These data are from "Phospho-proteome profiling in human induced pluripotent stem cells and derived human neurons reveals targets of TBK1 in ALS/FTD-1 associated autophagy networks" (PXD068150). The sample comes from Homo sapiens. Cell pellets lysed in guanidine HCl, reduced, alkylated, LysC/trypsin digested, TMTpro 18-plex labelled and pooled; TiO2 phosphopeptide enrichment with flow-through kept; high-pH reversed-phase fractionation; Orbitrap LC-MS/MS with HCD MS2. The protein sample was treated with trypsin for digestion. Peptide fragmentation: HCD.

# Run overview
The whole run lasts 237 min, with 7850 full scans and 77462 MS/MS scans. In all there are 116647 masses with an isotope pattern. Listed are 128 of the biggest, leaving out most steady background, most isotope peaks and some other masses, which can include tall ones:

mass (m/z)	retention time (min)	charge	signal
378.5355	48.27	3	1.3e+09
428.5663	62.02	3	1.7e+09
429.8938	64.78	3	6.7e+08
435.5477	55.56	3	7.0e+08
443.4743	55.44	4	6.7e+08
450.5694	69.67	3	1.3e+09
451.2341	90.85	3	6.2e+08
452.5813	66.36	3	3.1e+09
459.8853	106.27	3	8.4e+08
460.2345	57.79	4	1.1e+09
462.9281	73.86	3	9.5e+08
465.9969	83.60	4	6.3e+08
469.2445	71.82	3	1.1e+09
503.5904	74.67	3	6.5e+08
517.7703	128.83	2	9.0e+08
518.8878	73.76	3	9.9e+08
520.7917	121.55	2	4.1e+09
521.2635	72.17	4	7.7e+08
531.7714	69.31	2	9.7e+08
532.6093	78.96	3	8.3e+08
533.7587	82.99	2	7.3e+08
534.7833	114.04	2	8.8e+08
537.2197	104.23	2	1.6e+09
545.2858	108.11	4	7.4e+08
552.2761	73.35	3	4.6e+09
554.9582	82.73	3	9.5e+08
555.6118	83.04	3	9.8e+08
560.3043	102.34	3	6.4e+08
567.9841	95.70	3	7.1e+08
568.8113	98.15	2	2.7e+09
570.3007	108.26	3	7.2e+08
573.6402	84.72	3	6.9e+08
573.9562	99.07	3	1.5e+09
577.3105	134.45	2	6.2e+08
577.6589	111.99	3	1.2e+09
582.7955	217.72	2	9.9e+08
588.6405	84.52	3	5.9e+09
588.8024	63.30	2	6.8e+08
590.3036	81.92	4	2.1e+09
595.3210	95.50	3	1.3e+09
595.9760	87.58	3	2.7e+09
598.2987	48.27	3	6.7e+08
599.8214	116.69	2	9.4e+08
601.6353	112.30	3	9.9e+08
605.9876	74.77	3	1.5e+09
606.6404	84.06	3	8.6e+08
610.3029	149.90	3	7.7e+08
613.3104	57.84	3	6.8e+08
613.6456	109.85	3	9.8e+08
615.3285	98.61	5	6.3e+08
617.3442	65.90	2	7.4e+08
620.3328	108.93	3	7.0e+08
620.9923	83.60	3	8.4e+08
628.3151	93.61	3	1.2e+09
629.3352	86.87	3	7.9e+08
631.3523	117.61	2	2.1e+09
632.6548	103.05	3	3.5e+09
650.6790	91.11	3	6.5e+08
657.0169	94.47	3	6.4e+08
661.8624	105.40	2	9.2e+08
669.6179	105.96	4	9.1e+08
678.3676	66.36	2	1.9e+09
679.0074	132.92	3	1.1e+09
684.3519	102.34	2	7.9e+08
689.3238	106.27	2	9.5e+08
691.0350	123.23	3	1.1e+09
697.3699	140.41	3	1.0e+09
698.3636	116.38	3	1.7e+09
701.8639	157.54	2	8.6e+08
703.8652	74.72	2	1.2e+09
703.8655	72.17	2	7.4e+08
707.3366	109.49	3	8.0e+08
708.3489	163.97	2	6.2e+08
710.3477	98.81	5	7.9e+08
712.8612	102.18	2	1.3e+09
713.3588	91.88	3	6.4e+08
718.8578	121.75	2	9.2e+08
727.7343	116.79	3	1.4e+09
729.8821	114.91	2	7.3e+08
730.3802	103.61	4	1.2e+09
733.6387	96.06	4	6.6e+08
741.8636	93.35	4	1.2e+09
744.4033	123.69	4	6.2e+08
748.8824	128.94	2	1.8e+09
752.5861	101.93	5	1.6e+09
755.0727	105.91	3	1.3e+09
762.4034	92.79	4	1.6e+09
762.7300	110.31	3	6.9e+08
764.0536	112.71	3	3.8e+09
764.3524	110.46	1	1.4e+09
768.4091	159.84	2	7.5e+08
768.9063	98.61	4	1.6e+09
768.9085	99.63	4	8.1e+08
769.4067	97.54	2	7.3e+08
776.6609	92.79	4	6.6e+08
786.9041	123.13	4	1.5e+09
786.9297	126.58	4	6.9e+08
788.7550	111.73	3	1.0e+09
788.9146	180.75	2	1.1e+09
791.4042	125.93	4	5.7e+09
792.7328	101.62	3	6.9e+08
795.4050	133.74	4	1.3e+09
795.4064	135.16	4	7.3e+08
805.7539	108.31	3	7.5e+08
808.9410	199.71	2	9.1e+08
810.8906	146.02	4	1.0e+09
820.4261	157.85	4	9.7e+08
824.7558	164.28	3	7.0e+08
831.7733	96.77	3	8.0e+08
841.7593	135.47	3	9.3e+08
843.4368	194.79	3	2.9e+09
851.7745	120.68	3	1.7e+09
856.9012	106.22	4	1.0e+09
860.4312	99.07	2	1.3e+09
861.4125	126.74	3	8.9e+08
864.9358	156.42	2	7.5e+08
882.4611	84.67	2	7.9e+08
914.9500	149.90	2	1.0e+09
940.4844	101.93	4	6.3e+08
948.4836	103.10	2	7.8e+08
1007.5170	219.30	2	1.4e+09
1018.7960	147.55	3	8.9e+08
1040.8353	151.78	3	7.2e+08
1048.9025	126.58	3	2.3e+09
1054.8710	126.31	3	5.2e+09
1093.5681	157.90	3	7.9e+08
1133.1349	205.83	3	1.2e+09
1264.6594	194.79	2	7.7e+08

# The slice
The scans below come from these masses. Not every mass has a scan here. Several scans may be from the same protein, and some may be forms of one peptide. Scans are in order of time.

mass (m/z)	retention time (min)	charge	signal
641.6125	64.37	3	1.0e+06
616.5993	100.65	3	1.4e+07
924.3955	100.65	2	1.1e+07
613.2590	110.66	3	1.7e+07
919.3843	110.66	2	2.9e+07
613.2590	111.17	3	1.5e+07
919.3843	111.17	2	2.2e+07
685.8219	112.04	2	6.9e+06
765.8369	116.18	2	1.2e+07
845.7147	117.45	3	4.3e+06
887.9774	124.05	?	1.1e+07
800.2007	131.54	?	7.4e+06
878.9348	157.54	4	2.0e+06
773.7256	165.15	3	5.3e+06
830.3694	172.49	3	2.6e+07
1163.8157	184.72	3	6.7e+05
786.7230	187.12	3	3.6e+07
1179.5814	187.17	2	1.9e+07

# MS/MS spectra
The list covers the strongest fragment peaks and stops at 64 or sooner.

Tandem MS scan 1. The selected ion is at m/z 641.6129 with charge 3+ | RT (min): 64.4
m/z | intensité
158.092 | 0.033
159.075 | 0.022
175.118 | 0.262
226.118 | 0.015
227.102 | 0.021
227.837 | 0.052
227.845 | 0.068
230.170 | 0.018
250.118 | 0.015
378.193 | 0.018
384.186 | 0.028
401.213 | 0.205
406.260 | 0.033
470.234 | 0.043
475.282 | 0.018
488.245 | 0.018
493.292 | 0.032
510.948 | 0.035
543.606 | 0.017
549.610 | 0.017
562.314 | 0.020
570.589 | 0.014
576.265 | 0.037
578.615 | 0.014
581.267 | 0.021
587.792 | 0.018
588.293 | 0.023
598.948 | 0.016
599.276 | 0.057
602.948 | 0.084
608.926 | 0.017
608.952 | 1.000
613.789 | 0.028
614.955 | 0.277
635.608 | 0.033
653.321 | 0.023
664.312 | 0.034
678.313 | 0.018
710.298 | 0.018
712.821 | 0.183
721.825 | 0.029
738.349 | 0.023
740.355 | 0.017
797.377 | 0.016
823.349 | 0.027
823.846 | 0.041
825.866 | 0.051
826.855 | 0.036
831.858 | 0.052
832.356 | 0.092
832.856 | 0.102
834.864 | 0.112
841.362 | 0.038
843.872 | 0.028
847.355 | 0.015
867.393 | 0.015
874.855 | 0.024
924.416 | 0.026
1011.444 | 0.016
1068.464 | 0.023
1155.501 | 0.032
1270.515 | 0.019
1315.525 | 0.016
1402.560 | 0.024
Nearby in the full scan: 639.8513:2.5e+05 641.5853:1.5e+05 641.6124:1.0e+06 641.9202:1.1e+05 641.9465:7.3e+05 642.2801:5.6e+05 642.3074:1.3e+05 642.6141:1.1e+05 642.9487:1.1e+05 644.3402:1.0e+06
Leading candidate: (+304.21)-TSC(+57.02)SGSGERES(+79.97)PER
Confidence: 99%
Peak labels: y1-NH3 = 158.09; y1 = 175.12; int. PE = 227.10; y6-H3PO4^2 = 378.19; y3-NH3 = 384.19; y3 = 401.21; b1 = 406.26; y4-H3PO4 = 470.23; b2-H2O = 475.28; b2 = 493.29; y5-H3PO4 = 599.28; precursor-H3PO4^3 = 608.95; b9^2 = 613.79; precursor-H2O^3 = 635.61; b3 = 653.32; b10^2 = 678.31; y13-H3PO4^2 = 710.30; b11-H3PO4^2 = 712.82; b4 = 740.36; b5 = 797.38; b13-H3PO4^2 = 825.87; b13^2 = 874.86; y11 = 1270.52

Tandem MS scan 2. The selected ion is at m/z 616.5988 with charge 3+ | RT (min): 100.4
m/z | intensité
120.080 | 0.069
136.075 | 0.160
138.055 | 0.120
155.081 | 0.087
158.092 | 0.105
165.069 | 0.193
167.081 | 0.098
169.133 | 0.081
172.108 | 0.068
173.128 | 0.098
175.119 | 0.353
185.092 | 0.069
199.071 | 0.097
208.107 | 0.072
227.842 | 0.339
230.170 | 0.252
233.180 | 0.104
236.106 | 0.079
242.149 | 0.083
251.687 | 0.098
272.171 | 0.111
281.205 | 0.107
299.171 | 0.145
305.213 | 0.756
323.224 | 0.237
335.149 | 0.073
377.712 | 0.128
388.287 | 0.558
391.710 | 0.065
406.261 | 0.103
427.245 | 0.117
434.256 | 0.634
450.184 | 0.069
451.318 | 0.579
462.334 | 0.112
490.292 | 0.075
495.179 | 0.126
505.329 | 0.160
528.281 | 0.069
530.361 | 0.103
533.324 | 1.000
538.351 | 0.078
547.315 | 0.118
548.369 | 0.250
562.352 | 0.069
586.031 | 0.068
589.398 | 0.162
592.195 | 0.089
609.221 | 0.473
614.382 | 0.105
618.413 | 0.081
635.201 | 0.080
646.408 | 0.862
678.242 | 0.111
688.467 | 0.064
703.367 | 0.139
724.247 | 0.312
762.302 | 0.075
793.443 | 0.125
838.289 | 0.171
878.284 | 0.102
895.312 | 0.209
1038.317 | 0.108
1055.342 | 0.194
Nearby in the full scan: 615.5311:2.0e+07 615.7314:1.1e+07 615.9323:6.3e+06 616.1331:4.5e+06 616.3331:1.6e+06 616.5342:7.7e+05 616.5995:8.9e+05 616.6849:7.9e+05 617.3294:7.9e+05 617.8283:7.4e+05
Leading candidate: (+304.21)-EVLM(+15.99)C(+57.02)GNN(+0.98)NC(+57.02)C(+57.02)R
Confidence: 99%
Peak labels: y1-NH3 = 158.09; y1 = 175.12; whole tag = 305.21; y2 = 335.15; a1 = 406.26; b1 = 434.26; y3 = 495.18; a2 = 505.33; b2 = 533.32; y4-NH3 = 592.20; y4 = 609.22; a3 = 618.41; b3 = 646.41; y5 = 724.25; b4 = 793.44; y6 = 838.29; y7-NH3 = 878.28; y7 = 895.31; y8-NH3 = 1038.32; y8 = 1055.34

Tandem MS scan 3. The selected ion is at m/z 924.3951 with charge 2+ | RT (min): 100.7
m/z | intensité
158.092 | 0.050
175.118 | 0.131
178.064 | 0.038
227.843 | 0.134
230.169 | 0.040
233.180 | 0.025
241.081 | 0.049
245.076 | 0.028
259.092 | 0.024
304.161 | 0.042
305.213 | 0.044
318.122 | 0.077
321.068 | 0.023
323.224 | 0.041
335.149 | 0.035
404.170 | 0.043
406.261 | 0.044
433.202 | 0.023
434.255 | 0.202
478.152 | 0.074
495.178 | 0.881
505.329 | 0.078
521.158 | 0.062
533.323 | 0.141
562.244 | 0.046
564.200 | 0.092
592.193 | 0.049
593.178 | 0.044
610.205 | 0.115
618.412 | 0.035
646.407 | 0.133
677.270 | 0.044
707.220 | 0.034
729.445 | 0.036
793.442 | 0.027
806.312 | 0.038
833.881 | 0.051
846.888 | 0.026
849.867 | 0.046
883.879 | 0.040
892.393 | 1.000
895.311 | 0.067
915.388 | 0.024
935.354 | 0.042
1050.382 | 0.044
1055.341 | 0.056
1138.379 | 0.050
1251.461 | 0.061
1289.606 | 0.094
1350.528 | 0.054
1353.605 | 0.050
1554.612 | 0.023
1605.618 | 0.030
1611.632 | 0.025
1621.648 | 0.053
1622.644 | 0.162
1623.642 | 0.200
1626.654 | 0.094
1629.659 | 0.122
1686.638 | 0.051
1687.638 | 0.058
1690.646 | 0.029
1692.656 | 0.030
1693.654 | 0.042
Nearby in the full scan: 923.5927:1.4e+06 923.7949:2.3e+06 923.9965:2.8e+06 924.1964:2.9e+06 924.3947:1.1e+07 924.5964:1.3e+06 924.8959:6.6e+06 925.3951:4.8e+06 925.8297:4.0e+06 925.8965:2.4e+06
Same neutral mass as scan 2, in a different charge state and at about the same time. A modification may sit on another residue here, which would move the fragments between the two sites. The peaks in common include that scan's b2, b3, b4, y1, y2, y3, y7 and y8.
Leading candidate: (+304.21)-EVLM(+15.99)C(+57.02)GNNN(+0.98)C(+57.02)C(+57.02)R
Confidence: 99%
Peak labels: y1-NH3 = 158.09; y1 = 175.12; whole tag = 305.21; y2-NH3 = 318.12; int. C(+57.02)C(+57.02) = 321.07; y2 = 335.15; a1 = 406.26; b1 = 434.26; y3-NH3 = 478.15; y3 = 495.18; a2 = 505.33; b2 = 533.32; y4-H2O = 592.19; y4-NH3 = 593.18; y4 = 610.21; a3 = 618.41; b3 = 646.41; y5-NH3 = 707.22; b4-CH4SO = 729.45; b4 = 793.44; precursor-CH4SO^2 = 892.39; y7 = 895.31; precursor-H2O^2 = 915.39; y8 = 1055.34; y9-CH4SO = 1138.38; y10-CH4SO = 1251.46; b9-CH4SO = 1289.61; y11-CH4SO = 1350.53; b9 = 1353.61

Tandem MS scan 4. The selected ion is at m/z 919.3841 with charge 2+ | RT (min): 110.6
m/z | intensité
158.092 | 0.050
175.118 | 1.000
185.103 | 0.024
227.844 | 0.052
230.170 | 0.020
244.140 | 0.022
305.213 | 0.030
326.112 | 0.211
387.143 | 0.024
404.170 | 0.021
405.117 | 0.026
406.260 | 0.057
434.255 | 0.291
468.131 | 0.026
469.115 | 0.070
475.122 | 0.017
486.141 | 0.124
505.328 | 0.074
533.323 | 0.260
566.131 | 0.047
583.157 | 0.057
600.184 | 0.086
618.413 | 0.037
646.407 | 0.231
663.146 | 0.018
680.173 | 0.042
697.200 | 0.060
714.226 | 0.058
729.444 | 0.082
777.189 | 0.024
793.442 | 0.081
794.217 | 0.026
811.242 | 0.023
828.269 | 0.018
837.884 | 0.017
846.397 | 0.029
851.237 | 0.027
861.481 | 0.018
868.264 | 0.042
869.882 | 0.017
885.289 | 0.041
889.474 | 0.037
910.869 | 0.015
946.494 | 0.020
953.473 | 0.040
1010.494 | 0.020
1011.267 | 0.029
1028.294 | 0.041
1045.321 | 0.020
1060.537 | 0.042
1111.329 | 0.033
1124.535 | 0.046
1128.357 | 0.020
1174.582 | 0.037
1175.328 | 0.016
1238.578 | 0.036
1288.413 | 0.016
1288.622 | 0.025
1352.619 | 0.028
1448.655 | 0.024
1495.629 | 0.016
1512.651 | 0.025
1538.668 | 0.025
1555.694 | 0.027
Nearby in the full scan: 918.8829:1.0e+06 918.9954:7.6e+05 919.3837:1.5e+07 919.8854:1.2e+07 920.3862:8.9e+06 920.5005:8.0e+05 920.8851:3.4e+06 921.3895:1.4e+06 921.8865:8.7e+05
Compared with scan 2, the neutral mass is about 10.02 Da lighter. The peaks in common include that scan's b1, b2, b3, b4 and y1. Moved by the same mass: that scan's y5 to 714.23, y6 to 828.27, y7 to 885.29, y8 to 1045.32.
Leading candidate: (+304.21)-EVLM(+15.99)C(+57.02)GNNNC(+57.02)C(+47.98)R
Confidence: 90%
Peak labels: y1-NH3 = 158.09; y1 = 175.12; whole tag = 305.21; y2 = 326.11; a1 = 406.26; b1 = 434.26; y3-H2O = 468.13; y3-NH3 = 469.12; y3 = 486.14; a2 = 505.33; b2 = 533.32; y4-NH3 = 583.16; y4 = 600.18; a3 = 618.41; b3 = 646.41; y5-NH3 = 697.20; y5 = 714.23; b4-CH4SO = 729.44; b4 = 793.44; y6-NH3 = 811.24; y6 = 828.27; y7-NH3 = 868.26; y7 = 885.29; b5-CH4SO = 889.47; precursor-NH3^2 = 910.87; b6-CH4SO = 946.49; b5 = 953.47; b6 = 1010.49; y8-NH3 = 1028.29; y8 = 1045.32; b7-CH4SO = 1060.54; b7 = 1124.54; y9-CH4SO = 1128.36; b8-CH4SO = 1174.58; y9-NH3 = 1175.33; b8 = 1238.58; y10-NH3 = 1288.41; b9-CH4SO = 1288.62; b9 = 1352.62; b10-CH4SO = 1448.66; b10-NH3 = 1495.63; b10 = 1512.65

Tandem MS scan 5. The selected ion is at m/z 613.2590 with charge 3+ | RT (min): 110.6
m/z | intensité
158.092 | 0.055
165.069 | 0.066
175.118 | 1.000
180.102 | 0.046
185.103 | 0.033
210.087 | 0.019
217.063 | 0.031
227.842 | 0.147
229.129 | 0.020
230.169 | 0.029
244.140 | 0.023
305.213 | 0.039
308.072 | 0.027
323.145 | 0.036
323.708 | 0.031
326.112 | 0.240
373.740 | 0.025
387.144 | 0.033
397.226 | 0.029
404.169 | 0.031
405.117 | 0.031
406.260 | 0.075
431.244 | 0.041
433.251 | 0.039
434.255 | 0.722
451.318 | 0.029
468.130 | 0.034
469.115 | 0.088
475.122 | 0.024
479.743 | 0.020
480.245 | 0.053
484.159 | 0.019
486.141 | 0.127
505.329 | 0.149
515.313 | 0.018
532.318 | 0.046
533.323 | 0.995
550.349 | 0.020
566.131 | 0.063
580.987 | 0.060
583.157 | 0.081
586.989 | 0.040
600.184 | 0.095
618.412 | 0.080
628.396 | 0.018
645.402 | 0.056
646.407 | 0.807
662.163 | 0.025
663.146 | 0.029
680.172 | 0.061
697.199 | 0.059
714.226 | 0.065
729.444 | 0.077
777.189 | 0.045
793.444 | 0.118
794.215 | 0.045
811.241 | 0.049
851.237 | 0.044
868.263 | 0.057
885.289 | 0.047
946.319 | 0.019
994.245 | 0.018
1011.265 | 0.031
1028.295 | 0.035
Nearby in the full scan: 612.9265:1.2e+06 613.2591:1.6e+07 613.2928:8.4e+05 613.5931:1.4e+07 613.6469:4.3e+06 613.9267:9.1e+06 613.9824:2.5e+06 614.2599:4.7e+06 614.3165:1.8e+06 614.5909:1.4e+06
Same neutral mass as scan 4, in a different charge state and at about the same time. The peaks in common include that scan's b3, b4, y1, y2, y3, y4, y5 and y7.
Leading candidate: (+304.21)-EVLM(+15.99)C(+57.02)GNNNC(+57.02)C(+47.98)R
Confidence: 90%
Peak labels: y1-NH3 = 158.09; y1 = 175.12; whole tag = 305.21; int. M(+15.99)C(+57.02) = 308.07; y2 = 326.11; a1 = 406.26; b1 = 434.26; y3-H2O = 468.13; y3-NH3 = 469.12; y3 = 486.14; a2 = 505.33; b2-H2O = 515.31; b2 = 533.32; y4-NH3 = 583.16; y4 = 600.18; a3 = 618.41; b3-H2O = 628.40; b3 = 646.41; y5-NH3 = 697.20; y5 = 714.23; b4-CH4SO = 729.44; b4 = 793.44; y6-NH3 = 811.24; y7-NH3 = 868.26; y7 = 885.29; y8-NH3 = 1028.30

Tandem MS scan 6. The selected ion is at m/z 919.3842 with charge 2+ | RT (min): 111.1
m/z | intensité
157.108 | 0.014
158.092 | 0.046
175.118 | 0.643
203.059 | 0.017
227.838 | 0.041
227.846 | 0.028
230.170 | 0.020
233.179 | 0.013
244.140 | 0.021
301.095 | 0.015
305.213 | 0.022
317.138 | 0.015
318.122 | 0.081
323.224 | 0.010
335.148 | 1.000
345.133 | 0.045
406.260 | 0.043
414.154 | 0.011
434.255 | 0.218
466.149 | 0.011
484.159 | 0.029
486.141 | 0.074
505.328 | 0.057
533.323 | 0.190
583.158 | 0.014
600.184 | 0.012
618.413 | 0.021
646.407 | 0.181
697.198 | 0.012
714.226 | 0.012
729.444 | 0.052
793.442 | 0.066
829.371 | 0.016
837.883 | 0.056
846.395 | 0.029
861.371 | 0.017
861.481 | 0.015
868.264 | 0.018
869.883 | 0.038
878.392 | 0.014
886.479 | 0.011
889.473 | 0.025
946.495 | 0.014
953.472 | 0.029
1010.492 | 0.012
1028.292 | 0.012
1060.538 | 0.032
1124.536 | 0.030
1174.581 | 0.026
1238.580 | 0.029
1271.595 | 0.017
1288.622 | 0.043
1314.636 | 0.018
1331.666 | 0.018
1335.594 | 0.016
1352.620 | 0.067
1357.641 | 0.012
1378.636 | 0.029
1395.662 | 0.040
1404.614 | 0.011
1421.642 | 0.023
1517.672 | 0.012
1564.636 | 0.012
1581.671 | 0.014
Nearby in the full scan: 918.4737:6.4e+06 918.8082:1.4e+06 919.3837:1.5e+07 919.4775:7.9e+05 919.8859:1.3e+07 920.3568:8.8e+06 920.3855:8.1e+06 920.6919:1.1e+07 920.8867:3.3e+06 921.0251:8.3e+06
The same precursor as scan 4. A modification may sit on another residue here, which would move the fragments between the two sites. Shared peaks include scan 4's b6, b7, b8, b9, y1, y3, y4 and y5.
Leading candidate: (+304.21)-EVLM(+15.99)C(+57.02)GNNNC(+47.98)C(+57.02)R
Confidence: 90%
Peak labels: y1-H2O = 157.11; y1-NH3 = 158.09; y1 = 175.12; whole tag = 305.21; y2-H2O = 317.14; y2-NH3 = 318.12; y2 = 335.15; a1 = 406.26; b1 = 434.26; y3 = 486.14; a2 = 505.33; b2 = 533.32; y4-NH3 = 583.16; y4 = 600.18; a3 = 618.41; b3 = 646.41; y5-NH3 = 697.20; y5 = 714.23; b4-CH4SO = 729.44; b4 = 793.44; y7-NH3 = 868.26; b5-CH4SO = 889.47; b6-CH4SO = 946.50; b5 = 953.47; b6 = 1010.49; y8-NH3 = 1028.29; b7-CH4SO = 1060.54; b7 = 1124.54; b8-CH4SO = 1174.58; b8 = 1238.58; b9-CH4SO = 1288.62; b9-NH3 = 1335.59; b9 = 1352.62

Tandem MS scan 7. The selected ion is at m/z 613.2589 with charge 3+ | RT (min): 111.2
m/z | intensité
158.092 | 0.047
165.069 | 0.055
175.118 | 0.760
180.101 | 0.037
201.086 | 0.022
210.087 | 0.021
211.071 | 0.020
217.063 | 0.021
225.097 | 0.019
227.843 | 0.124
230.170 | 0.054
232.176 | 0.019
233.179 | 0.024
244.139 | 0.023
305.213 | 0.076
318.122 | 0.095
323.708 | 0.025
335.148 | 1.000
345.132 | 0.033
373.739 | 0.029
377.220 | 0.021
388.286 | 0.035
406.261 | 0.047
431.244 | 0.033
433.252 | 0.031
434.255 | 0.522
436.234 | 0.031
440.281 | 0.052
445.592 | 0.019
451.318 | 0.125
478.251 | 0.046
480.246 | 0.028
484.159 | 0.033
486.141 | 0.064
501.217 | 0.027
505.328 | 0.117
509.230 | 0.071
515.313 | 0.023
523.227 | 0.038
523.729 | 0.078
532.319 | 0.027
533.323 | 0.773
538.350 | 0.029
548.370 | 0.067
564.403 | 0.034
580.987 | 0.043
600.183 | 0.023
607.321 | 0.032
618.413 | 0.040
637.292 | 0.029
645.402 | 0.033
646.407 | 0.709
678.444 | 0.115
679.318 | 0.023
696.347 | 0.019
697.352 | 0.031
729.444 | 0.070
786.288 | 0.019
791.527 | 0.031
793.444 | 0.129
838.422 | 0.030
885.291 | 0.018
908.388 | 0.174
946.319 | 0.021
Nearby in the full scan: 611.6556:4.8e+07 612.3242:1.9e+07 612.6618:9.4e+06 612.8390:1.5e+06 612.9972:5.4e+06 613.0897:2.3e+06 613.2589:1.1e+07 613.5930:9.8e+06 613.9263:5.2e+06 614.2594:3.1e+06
The same precursor as scan 5. A modification may sit on another residue here, which would move the fragments between the two sites. The peaks in common include that scan's b1, b2, b3, b4, y1, y3, y4 and y7.
Leading candidate: (+304.21)-EVLM(+15.99)C(+57.02)GNNNC(+47.98)C(+57.02)R
Confidence: 90%
Peak labels: y1-NH3 = 158.09; y1 = 175.12; whole tag = 305.21; y2-NH3 = 318.12; y2 = 335.15; a1 = 406.26; b1 = 434.26; y3 = 486.14; a2 = 505.33; b2-H2O = 515.31; b2 = 533.32; y4 = 600.18; a3 = 618.41; b3 = 646.41; b4-CH4SO = 729.44; b4 = 793.44; y7 = 885.29

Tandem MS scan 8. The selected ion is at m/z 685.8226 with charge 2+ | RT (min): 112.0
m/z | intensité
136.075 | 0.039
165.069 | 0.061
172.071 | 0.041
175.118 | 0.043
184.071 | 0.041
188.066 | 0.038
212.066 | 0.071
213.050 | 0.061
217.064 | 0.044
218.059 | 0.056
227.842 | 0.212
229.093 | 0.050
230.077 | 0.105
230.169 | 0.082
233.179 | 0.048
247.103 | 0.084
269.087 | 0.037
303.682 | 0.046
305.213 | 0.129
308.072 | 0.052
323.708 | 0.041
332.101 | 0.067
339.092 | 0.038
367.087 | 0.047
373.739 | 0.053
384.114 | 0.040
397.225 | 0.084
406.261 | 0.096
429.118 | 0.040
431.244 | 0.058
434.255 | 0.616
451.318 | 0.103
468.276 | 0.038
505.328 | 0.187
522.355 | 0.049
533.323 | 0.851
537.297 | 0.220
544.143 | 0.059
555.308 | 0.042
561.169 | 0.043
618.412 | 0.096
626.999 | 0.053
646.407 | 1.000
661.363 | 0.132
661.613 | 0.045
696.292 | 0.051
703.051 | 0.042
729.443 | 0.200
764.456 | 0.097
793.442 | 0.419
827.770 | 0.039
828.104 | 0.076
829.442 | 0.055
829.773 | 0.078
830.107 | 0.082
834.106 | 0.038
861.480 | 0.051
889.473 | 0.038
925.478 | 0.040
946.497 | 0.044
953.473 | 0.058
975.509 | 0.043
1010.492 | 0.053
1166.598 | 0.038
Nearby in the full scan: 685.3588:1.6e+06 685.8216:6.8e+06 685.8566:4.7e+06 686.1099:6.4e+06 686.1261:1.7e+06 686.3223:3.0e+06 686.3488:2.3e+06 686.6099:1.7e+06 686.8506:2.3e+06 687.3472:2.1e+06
Relative to scan 4, this peptide measures about 467.12 Da lighter. Shared peaks include that scan's b1, b2, b3, b4, b5 and b6. Moved by the same mass: that scan's y5 to 247.10 (y2 here).
Leading candidate: (+304.21)-EVLM(+15.99)C(+57.02)GNNN
Confidence: 99%
Peak labels: int. GN = 172.07; int. C(+57.02)G = 218.06; y2-H2O = 229.09; y2-NH3 = 230.08; y2 = 247.10; whole tag = 305.21; int. M(+15.99)C(+57.02) = 308.07; int. C(+57.02)GN = 332.10; a1 = 406.26; b1 = 434.26; a2 = 505.33; b2 = 533.32; y5-NH3 = 561.17; a3 = 618.41; b3 = 646.41; b4-CH4SO = 729.44; b4 = 793.44; b5-CH4SO = 889.47; a5 = 925.48; b6-CH4SO = 946.50; b5 = 953.47; b6 = 1010.49

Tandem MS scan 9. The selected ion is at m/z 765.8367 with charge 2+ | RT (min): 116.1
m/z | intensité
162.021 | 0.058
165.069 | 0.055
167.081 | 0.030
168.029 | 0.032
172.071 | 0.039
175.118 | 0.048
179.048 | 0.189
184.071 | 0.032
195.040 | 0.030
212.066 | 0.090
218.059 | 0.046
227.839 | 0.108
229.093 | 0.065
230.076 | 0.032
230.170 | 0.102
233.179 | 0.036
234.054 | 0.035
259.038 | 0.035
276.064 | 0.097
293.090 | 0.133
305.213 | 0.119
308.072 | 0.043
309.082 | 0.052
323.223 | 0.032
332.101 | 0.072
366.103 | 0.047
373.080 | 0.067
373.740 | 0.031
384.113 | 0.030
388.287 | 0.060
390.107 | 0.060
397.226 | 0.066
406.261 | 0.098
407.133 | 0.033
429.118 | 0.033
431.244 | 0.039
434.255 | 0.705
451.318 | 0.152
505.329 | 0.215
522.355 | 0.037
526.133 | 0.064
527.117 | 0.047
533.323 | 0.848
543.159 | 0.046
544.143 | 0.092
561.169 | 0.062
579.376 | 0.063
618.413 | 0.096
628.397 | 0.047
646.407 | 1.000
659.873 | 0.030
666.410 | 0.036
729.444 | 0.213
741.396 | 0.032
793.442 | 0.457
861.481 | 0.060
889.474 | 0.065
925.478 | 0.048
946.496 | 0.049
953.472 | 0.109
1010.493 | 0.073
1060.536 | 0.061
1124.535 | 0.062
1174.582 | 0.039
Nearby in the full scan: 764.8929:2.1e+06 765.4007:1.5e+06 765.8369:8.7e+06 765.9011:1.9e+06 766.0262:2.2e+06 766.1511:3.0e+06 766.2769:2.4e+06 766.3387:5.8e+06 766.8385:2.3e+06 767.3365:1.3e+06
Against scan 8, the neutral mass is about 160.03 Da heavier. The peaks in common include that scan's b1, b2, b3, b4, b5 and b6. Shifted by that mass: scan 8's y2 to 407.13 (y3 here).
Leading candidate: (+304.21)-EVLM(+15.99)C(+57.02)GNNNC(+57.02)
Confidence: 99%
Peak labels: int. GN = 172.07; y1 = 179.05; int. C(+57.02)G = 218.06; int. NN = 229.09; y2-NH3 = 276.06; y2 = 293.09; whole tag = 305.21; int. M(+15.99)C(+57.02) = 308.07; int. C(+57.02)GN = 332.10; y3-NH3 = 390.11; a1 = 406.26; y3 = 407.13; b1 = 434.26; a2 = 505.33; b2 = 533.32; y5-NH3 = 561.17; a3 = 618.41; b3-H2O = 628.40; b3 = 646.41; b4-CH4SO = 729.44; b4 = 793.44; b5-CH4SO = 889.47; a5 = 925.48; b6-CH4SO = 946.50; b5 = 953.47; b6 = 1010.49; b7-CH4SO = 1060.54; b7 = 1124.54; b8-CH4SO = 1174.58

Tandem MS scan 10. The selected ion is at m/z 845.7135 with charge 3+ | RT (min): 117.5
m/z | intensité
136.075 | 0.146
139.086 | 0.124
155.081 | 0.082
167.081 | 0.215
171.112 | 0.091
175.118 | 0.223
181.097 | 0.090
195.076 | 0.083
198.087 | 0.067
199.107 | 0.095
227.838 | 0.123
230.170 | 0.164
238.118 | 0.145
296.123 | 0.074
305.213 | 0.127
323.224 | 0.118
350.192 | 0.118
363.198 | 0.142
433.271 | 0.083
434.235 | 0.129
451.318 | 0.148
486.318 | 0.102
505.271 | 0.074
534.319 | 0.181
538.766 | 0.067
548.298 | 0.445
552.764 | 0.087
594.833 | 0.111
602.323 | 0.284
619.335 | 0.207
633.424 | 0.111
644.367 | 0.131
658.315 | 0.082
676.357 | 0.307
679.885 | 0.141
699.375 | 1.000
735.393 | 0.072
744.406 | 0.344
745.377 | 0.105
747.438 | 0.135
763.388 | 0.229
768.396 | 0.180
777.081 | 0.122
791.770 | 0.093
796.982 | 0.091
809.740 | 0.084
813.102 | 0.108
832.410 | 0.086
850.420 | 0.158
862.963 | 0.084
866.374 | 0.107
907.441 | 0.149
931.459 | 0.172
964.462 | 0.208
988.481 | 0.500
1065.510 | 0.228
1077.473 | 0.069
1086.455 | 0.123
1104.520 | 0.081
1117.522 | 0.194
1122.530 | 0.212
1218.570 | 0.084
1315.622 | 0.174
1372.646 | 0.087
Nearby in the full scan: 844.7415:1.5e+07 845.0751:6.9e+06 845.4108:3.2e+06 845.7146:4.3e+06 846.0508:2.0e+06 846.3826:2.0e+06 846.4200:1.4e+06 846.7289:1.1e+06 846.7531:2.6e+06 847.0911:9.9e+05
Leading candidate: (+304.21)-GADAGSSGGTGPTEGYS(+79.97)PPAASTR
Confidence: 99%
Peak labels: Y immonium = 136.08; int. GP = 155.08; int. PT-CO = 171.11; y1 = 175.12; int. PT-H2O = 181.10; int. PT = 199.11; whole tag = 305.21; y7^2 = 350.19; y3 = 363.20; b2 = 433.27; y4 = 434.24; y5 = 505.27; b3 = 548.30; y6 = 602.32; b4 = 619.34; y13-H3PO4^2 = 658.32; b5 = 676.36; y7 = 699.38; a6 = 735.39; b6-H2O = 745.38; b6 = 763.39; y8-H3PO4 = 768.40; b7-H2O = 832.41; b7 = 850.42; y8 = 866.37; b8 = 907.44; y9-H3PO4 = 931.46; b9 = 964.46; y10-H3PO4 = 988.48; b10 = 1065.51; y10 = 1086.46; b11-H2O = 1104.52; y11-H3PO4 = 1117.52; b11 = 1122.53; y12-H3PO4 = 1218.57; y13-H3PO4 = 1315.62; y14-H3PO4 = 1372.65

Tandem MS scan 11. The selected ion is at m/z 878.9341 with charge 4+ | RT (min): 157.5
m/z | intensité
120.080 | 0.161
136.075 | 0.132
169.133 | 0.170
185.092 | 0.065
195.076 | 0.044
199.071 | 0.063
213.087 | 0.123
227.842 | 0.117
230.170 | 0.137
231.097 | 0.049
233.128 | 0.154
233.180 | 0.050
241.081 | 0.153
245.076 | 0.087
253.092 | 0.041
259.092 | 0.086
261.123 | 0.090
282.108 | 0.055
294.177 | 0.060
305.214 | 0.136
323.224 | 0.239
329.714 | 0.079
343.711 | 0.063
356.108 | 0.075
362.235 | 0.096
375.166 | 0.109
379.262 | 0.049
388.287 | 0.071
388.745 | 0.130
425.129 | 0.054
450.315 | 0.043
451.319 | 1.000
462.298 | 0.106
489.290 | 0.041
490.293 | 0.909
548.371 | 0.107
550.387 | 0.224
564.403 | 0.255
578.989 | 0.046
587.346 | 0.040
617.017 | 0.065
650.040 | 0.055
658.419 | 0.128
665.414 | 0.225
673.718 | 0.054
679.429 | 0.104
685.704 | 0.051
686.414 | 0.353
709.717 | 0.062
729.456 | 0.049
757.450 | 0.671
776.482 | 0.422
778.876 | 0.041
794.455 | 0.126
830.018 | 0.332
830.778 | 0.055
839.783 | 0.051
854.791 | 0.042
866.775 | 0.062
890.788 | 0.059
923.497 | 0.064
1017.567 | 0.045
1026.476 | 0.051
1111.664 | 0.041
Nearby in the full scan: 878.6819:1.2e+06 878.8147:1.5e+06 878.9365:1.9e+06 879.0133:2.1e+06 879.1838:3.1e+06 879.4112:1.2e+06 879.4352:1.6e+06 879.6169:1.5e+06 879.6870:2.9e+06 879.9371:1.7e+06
Leading candidate: (+304.21)-GQPVAPYNTTQFLM(+15.99)DDHDQEEPDLK(+304.21)
Confidence: 90%
Peak labels: F immonium = 120.08; Y immonium = 136.08; int. PD-CO = 185.09; int. PD = 213.09; int. EE-CO = 231.10; int. PY-CO = 233.13; int. EE-H2O = 241.08; int. DH = 253.09; int. EE = 259.09; int. PY = 261.12; whole tag = 305.21; b1 = 362.24; int. PYN = 375.17; y4^2 = 388.75; y1 = 451.32; a2 = 462.30; b2 = 490.29; y2 = 564.40; b3 = 587.35; a4 = 658.42; y3 = 679.43; b4 = 686.41; a5 = 729.46; b5 = 757.45; y4 = 776.48; b7 = 1017.57; y14^2 = 1026.48

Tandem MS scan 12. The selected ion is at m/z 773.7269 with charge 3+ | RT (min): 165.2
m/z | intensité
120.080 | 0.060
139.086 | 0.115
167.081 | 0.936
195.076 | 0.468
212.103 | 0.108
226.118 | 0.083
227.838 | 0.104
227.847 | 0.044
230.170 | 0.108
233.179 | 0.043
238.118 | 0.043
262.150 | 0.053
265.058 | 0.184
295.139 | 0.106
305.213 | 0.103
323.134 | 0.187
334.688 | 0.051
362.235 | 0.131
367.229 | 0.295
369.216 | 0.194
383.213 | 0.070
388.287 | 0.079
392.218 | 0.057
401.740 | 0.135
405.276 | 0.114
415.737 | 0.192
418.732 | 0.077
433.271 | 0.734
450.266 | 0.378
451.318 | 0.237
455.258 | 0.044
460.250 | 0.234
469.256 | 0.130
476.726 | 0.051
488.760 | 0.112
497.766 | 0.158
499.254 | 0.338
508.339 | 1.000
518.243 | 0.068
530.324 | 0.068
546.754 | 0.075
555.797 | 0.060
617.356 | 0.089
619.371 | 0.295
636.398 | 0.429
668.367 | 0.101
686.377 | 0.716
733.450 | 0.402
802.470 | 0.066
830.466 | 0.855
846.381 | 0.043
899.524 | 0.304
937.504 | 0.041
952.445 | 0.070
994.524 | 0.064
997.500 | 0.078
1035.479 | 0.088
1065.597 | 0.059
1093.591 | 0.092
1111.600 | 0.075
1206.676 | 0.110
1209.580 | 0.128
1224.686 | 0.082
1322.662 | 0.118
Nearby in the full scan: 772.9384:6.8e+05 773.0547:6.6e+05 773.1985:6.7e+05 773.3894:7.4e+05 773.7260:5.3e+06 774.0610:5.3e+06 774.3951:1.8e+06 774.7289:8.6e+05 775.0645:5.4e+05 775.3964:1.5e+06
Leading candidate: (+304.21)-GAPSS(+79.97)PATGVLPS(+79.97)PQGK(+304.21)
Confidence: 98%
Peak labels: int. PQ = 226.12; int. S(+79.97)P = 265.06; whole tag = 305.21; b1 = 362.24; y4^2 = 367.23; y5-H3PO4^2 = 401.74; a2 = 405.28; b2 = 433.27; y6-H3PO4^2 = 450.27; y1 = 451.32; y6^2 = 499.25; y2 = 508.34; b3 = 530.32; y7^2 = 555.80; b4 = 617.36; y3-NH3 = 619.37; y3 = 636.40; b5-H3PO4 = 686.38; y4 = 733.45; y5-H3PO4 = 802.47; y6-H3PO4 = 899.52; b7 = 952.45; y6 = 997.50; b8-H2O = 1035.48; b10-H3PO4 = 1111.60; b10 = 1209.58; b11-H3PO4 = 1224.69; b11 = 1322.66

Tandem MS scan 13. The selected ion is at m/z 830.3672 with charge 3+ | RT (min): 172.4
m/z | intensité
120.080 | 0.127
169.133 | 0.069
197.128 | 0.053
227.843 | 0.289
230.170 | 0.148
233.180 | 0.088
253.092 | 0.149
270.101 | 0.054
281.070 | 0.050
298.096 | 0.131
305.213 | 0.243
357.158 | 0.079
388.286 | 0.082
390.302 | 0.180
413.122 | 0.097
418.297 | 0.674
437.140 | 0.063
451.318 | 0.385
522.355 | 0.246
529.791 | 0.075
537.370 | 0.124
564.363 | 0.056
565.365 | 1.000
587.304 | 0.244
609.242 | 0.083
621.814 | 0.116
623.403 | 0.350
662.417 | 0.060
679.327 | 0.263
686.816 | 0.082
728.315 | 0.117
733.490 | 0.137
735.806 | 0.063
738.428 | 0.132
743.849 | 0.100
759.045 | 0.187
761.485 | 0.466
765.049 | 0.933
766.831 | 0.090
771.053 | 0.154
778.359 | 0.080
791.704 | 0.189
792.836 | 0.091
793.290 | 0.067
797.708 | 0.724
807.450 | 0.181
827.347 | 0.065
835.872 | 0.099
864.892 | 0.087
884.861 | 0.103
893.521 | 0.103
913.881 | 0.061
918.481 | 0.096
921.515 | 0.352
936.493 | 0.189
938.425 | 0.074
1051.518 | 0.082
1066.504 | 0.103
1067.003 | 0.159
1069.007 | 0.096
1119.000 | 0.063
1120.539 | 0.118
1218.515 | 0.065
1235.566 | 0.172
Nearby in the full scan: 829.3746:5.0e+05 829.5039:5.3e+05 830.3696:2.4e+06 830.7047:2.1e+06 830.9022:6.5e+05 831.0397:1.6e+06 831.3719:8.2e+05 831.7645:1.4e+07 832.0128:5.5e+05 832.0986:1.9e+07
Leading candidate: (+304.21)-LFPVC(+57.02)HDS(+79.97)DES(+79.97)DTAK(+304.21)
Confidence: 99%
Peak labels: F immonium = 120.08; int. PV-CO = 169.13; int. PV = 197.13; int. HD = 253.09; int. C(+57.02)H-CO = 270.10; int. C(+57.02)H = 298.10; whole tag = 305.21; int. PVC(+57.02) = 357.16; a1 = 390.30; int. C(+57.02)HD = 413.12; b1 = 418.30; y1 = 451.32; y2 = 522.36; b6^2 = 529.79; a2 = 537.37; b2 = 565.37; b7^2 = 587.30; int. PVC(+57.02)HD = 609.24; b8-H3PO4^2 = 621.81; y3 = 623.40; b3 = 662.42; b9-H3PO4^2 = 679.33; b9^2 = 728.32; a4 = 733.49; y10-H3PO4^2 = 735.81; y4 = 738.43; b10-H3PO4^2 = 743.85; b4 = 761.49; b10^2 = 792.84; precursor-H3PO4^3 = 797.71; y5-H3PO4 = 807.45; b11-H3PO4^2 = 827.35; b12-H3PO4^2 = 884.86; a5 = 893.52; y13-H3PO4^2 = 913.88; b5 = 921.52; y6-H3PO4 = 936.49; y7-H3PO4 = 1051.52; y8-H3PO4 = 1218.52

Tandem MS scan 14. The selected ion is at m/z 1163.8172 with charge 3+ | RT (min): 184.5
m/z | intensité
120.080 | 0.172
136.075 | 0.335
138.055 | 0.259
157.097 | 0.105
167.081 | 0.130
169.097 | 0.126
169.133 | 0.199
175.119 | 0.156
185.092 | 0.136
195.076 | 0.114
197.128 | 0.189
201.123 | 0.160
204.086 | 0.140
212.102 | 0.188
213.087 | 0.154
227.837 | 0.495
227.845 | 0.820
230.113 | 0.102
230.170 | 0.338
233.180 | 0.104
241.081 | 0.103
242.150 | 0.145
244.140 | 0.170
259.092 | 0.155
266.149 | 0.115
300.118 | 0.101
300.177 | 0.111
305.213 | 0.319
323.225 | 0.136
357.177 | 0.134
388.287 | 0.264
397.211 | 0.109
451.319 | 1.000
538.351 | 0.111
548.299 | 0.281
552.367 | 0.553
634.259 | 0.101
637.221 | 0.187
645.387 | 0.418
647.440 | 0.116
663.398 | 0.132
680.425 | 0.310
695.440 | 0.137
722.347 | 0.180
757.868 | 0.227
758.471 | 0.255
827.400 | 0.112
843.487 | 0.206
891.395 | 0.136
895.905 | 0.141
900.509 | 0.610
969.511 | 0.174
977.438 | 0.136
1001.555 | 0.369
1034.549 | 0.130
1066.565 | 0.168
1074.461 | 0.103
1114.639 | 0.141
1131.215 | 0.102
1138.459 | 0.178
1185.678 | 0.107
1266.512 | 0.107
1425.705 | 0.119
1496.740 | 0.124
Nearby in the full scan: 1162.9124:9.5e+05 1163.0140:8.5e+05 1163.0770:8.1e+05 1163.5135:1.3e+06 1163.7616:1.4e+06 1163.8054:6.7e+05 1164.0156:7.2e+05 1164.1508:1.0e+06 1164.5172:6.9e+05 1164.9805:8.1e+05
Leading candidate: unassigned

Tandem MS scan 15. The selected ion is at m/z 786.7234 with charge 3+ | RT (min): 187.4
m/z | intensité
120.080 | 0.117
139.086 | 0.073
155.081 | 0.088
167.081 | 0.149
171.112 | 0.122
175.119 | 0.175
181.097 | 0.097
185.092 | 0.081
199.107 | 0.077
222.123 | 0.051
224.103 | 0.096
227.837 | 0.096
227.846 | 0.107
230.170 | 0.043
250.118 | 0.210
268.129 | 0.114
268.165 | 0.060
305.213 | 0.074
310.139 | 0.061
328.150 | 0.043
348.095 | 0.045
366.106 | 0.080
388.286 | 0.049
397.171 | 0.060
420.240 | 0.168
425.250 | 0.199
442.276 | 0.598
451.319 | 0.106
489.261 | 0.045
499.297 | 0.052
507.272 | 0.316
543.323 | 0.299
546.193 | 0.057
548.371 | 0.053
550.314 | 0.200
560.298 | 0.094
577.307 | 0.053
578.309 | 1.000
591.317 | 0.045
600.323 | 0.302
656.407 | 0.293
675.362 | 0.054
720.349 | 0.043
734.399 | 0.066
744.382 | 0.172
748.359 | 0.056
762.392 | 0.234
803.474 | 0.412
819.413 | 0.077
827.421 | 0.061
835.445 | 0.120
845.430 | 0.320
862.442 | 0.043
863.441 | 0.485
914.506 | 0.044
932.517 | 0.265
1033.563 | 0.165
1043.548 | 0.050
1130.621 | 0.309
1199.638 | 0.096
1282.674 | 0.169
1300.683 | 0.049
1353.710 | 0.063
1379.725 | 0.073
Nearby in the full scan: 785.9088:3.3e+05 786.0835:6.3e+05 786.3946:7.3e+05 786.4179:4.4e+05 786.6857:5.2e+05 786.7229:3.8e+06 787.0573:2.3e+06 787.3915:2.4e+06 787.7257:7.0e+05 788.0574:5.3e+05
Leading candidate: (+304.21)-DSAPSTPTS(+79.97)PTEFLTPGLR
Confidence: 98%
Peak labels: F immonium = 120.08; int. PG = 155.08; int. PS-H2O = 167.08; int. GL = 171.11; y1 = 175.12; int. TP-H2O = 181.10; int. PS = 185.09; int. TP = 199.11; int. PGL = 268.17; whole tag = 305.21; int. PTE-H2O = 310.14; int. PTE = 328.15; int. PTS(+79.97)-H2O = 348.10; int. PTS(+79.97) = 366.11; b1 = 420.24; y4-NH3 = 425.25; y4 = 442.28; b2-H2O = 489.26; b2 = 507.27; y5 = 543.32; a3 = 550.31; b3-H2O = 560.30; b3 = 578.31; y11-H3PO4^2 = 600.32; y6 = 656.41; b4 = 675.36; a5 = 734.40; b5-H2O = 744.38; y13^2 = 748.36; b5 = 762.39; y7 = 803.47; a6 = 835.45; b6-H2O = 845.43; b6 = 863.44; y8-H2O = 914.51; y8 = 932.52; y9 = 1033.56; y10 = 1130.62; y11-H3PO4 = 1199.64; y12-H3PO4 = 1300.68

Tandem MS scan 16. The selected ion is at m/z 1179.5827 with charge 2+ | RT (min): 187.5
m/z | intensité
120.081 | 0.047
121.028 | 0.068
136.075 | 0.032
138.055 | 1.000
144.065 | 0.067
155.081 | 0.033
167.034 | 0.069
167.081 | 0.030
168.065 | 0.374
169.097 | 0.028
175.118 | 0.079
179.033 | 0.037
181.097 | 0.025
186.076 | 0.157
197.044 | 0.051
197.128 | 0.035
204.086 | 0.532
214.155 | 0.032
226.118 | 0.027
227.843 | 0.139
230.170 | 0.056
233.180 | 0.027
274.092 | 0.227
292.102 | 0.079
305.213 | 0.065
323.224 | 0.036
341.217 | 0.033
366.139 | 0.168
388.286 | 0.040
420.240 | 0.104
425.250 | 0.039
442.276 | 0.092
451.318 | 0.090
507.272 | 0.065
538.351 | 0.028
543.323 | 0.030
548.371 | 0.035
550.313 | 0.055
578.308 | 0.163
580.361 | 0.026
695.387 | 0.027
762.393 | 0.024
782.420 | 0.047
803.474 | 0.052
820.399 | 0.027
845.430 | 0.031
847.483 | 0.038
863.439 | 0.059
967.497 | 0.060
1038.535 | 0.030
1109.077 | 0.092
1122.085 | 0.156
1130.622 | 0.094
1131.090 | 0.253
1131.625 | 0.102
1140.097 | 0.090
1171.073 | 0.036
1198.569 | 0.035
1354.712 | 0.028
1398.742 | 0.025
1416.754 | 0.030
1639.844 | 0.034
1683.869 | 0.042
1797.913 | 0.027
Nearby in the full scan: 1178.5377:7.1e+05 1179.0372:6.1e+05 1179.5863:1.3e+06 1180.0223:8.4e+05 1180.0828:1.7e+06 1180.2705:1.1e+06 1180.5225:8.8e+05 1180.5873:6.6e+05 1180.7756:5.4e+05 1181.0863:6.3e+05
The same neutral mass as scan 15, at another charge and at about the same time. Recurring here: that scan's b3, b5, b6, y1, y4, y5, y7 and y10.
Leading candidate: (+304.21)-DSAPSTPTS(+79.97)PTEFLTPGLR
Confidence: 85%
Other contenders: (+304.21)-DSAPSTPT(+79.97)SPTEFLTPGLR (10%)
The site of the modification is ambiguous.
Peak labels, assuming the first: F immonium = 120.08; y1 = 175.12; whole tag = 305.21; b1 = 420.24; y4-NH3 = 425.25; y4 = 442.28; b2 = 507.27; y5 = 543.32; a3 = 550.31; b3 = 578.31; b5 = 762.39; y7 = 803.47; b6-H2O = 845.43; b6 = 863.44; y10 = 1130.62; y10 iso1 = 1131.63; precursor-NH3^2 = 1171.07

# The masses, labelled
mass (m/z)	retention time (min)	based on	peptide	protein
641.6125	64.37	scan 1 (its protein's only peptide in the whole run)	(+304.21)-TSC(+57.02)SGSGERES(+79.97)PER	ANKZF1 (rests on one peptide)
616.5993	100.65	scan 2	(+304.21)-EVLM(+15.99)C(+57.02)GNN(+0.98)NC(+57.02)C(+57.02)R	DNMT3A
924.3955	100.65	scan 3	(+304.21)-EVLM(+15.99)C(+57.02)GNNN(+0.98)C(+57.02)C(+57.02)R	DNMT3A
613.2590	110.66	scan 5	(+304.21)-EVLM(+15.99)C(+57.02)GNNNC(+57.02)C(+47.98)R	DNMT3A
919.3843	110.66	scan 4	(+304.21)-EVLM(+15.99)C(+57.02)GNNNC(+57.02)C(+47.98)R	DNMT3A
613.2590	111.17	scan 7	(+304.21)-EVLM(+15.99)C(+57.02)GNNNC(+47.98)C(+57.02)R	DNMT3A
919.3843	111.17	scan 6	(+304.21)-EVLM(+15.99)C(+57.02)GNNNC(+47.98)C(+57.02)R	DNMT3A
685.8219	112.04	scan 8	(+304.21)-EVLM(+15.99)C(+57.02)GNNN	DNMT3A
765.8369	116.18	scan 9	(+304.21)-EVLM(+15.99)C(+57.02)GNNNC(+57.02)	DNMT3A
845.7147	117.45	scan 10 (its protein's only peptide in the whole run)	(+304.21)-GADAGSSGGTGPTEGYS(+79.97)PPAASTR	VCF1 (rests on one peptide)
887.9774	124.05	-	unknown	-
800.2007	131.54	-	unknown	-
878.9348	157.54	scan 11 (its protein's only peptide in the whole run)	(+304.21)-GQPVAPYNTTQFLM(+15.99)DDHDQEEPDLK(+304.21)	HEXIM1 (rests on one peptide)
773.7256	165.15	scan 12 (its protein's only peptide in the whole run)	(+304.21)-GAPSS(+79.97)PATGVLPS(+79.97)PQGK(+304.21)	NUP188 (rests on one peptide)
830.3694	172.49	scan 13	(+304.21)-LFPVC(+57.02)HDS(+79.97)DES(+79.97)DTAK(+304.21)	DNMT3A
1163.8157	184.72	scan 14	unknown	-
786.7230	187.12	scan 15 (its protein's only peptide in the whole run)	(+304.21)-DSAPSTPTS(+79.97)PTEFLTPGLR	SACS (rests on one peptide)
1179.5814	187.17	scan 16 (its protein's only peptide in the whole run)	(+304.21)-DSAPSTPTS(+79.97)PTEFLTPGLR (site uncertain)	SACS (rests on one peptide)

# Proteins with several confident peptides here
- Scans 2, 3, 4, 5, 6, 7, 8, 9 and 13: 4 peptides of DNA (cytosine-5)-methyltransferase 3A (DNMT3A, Q9Y6K1). These scans cover residues 383-397 and 545-556 of its 912 residues.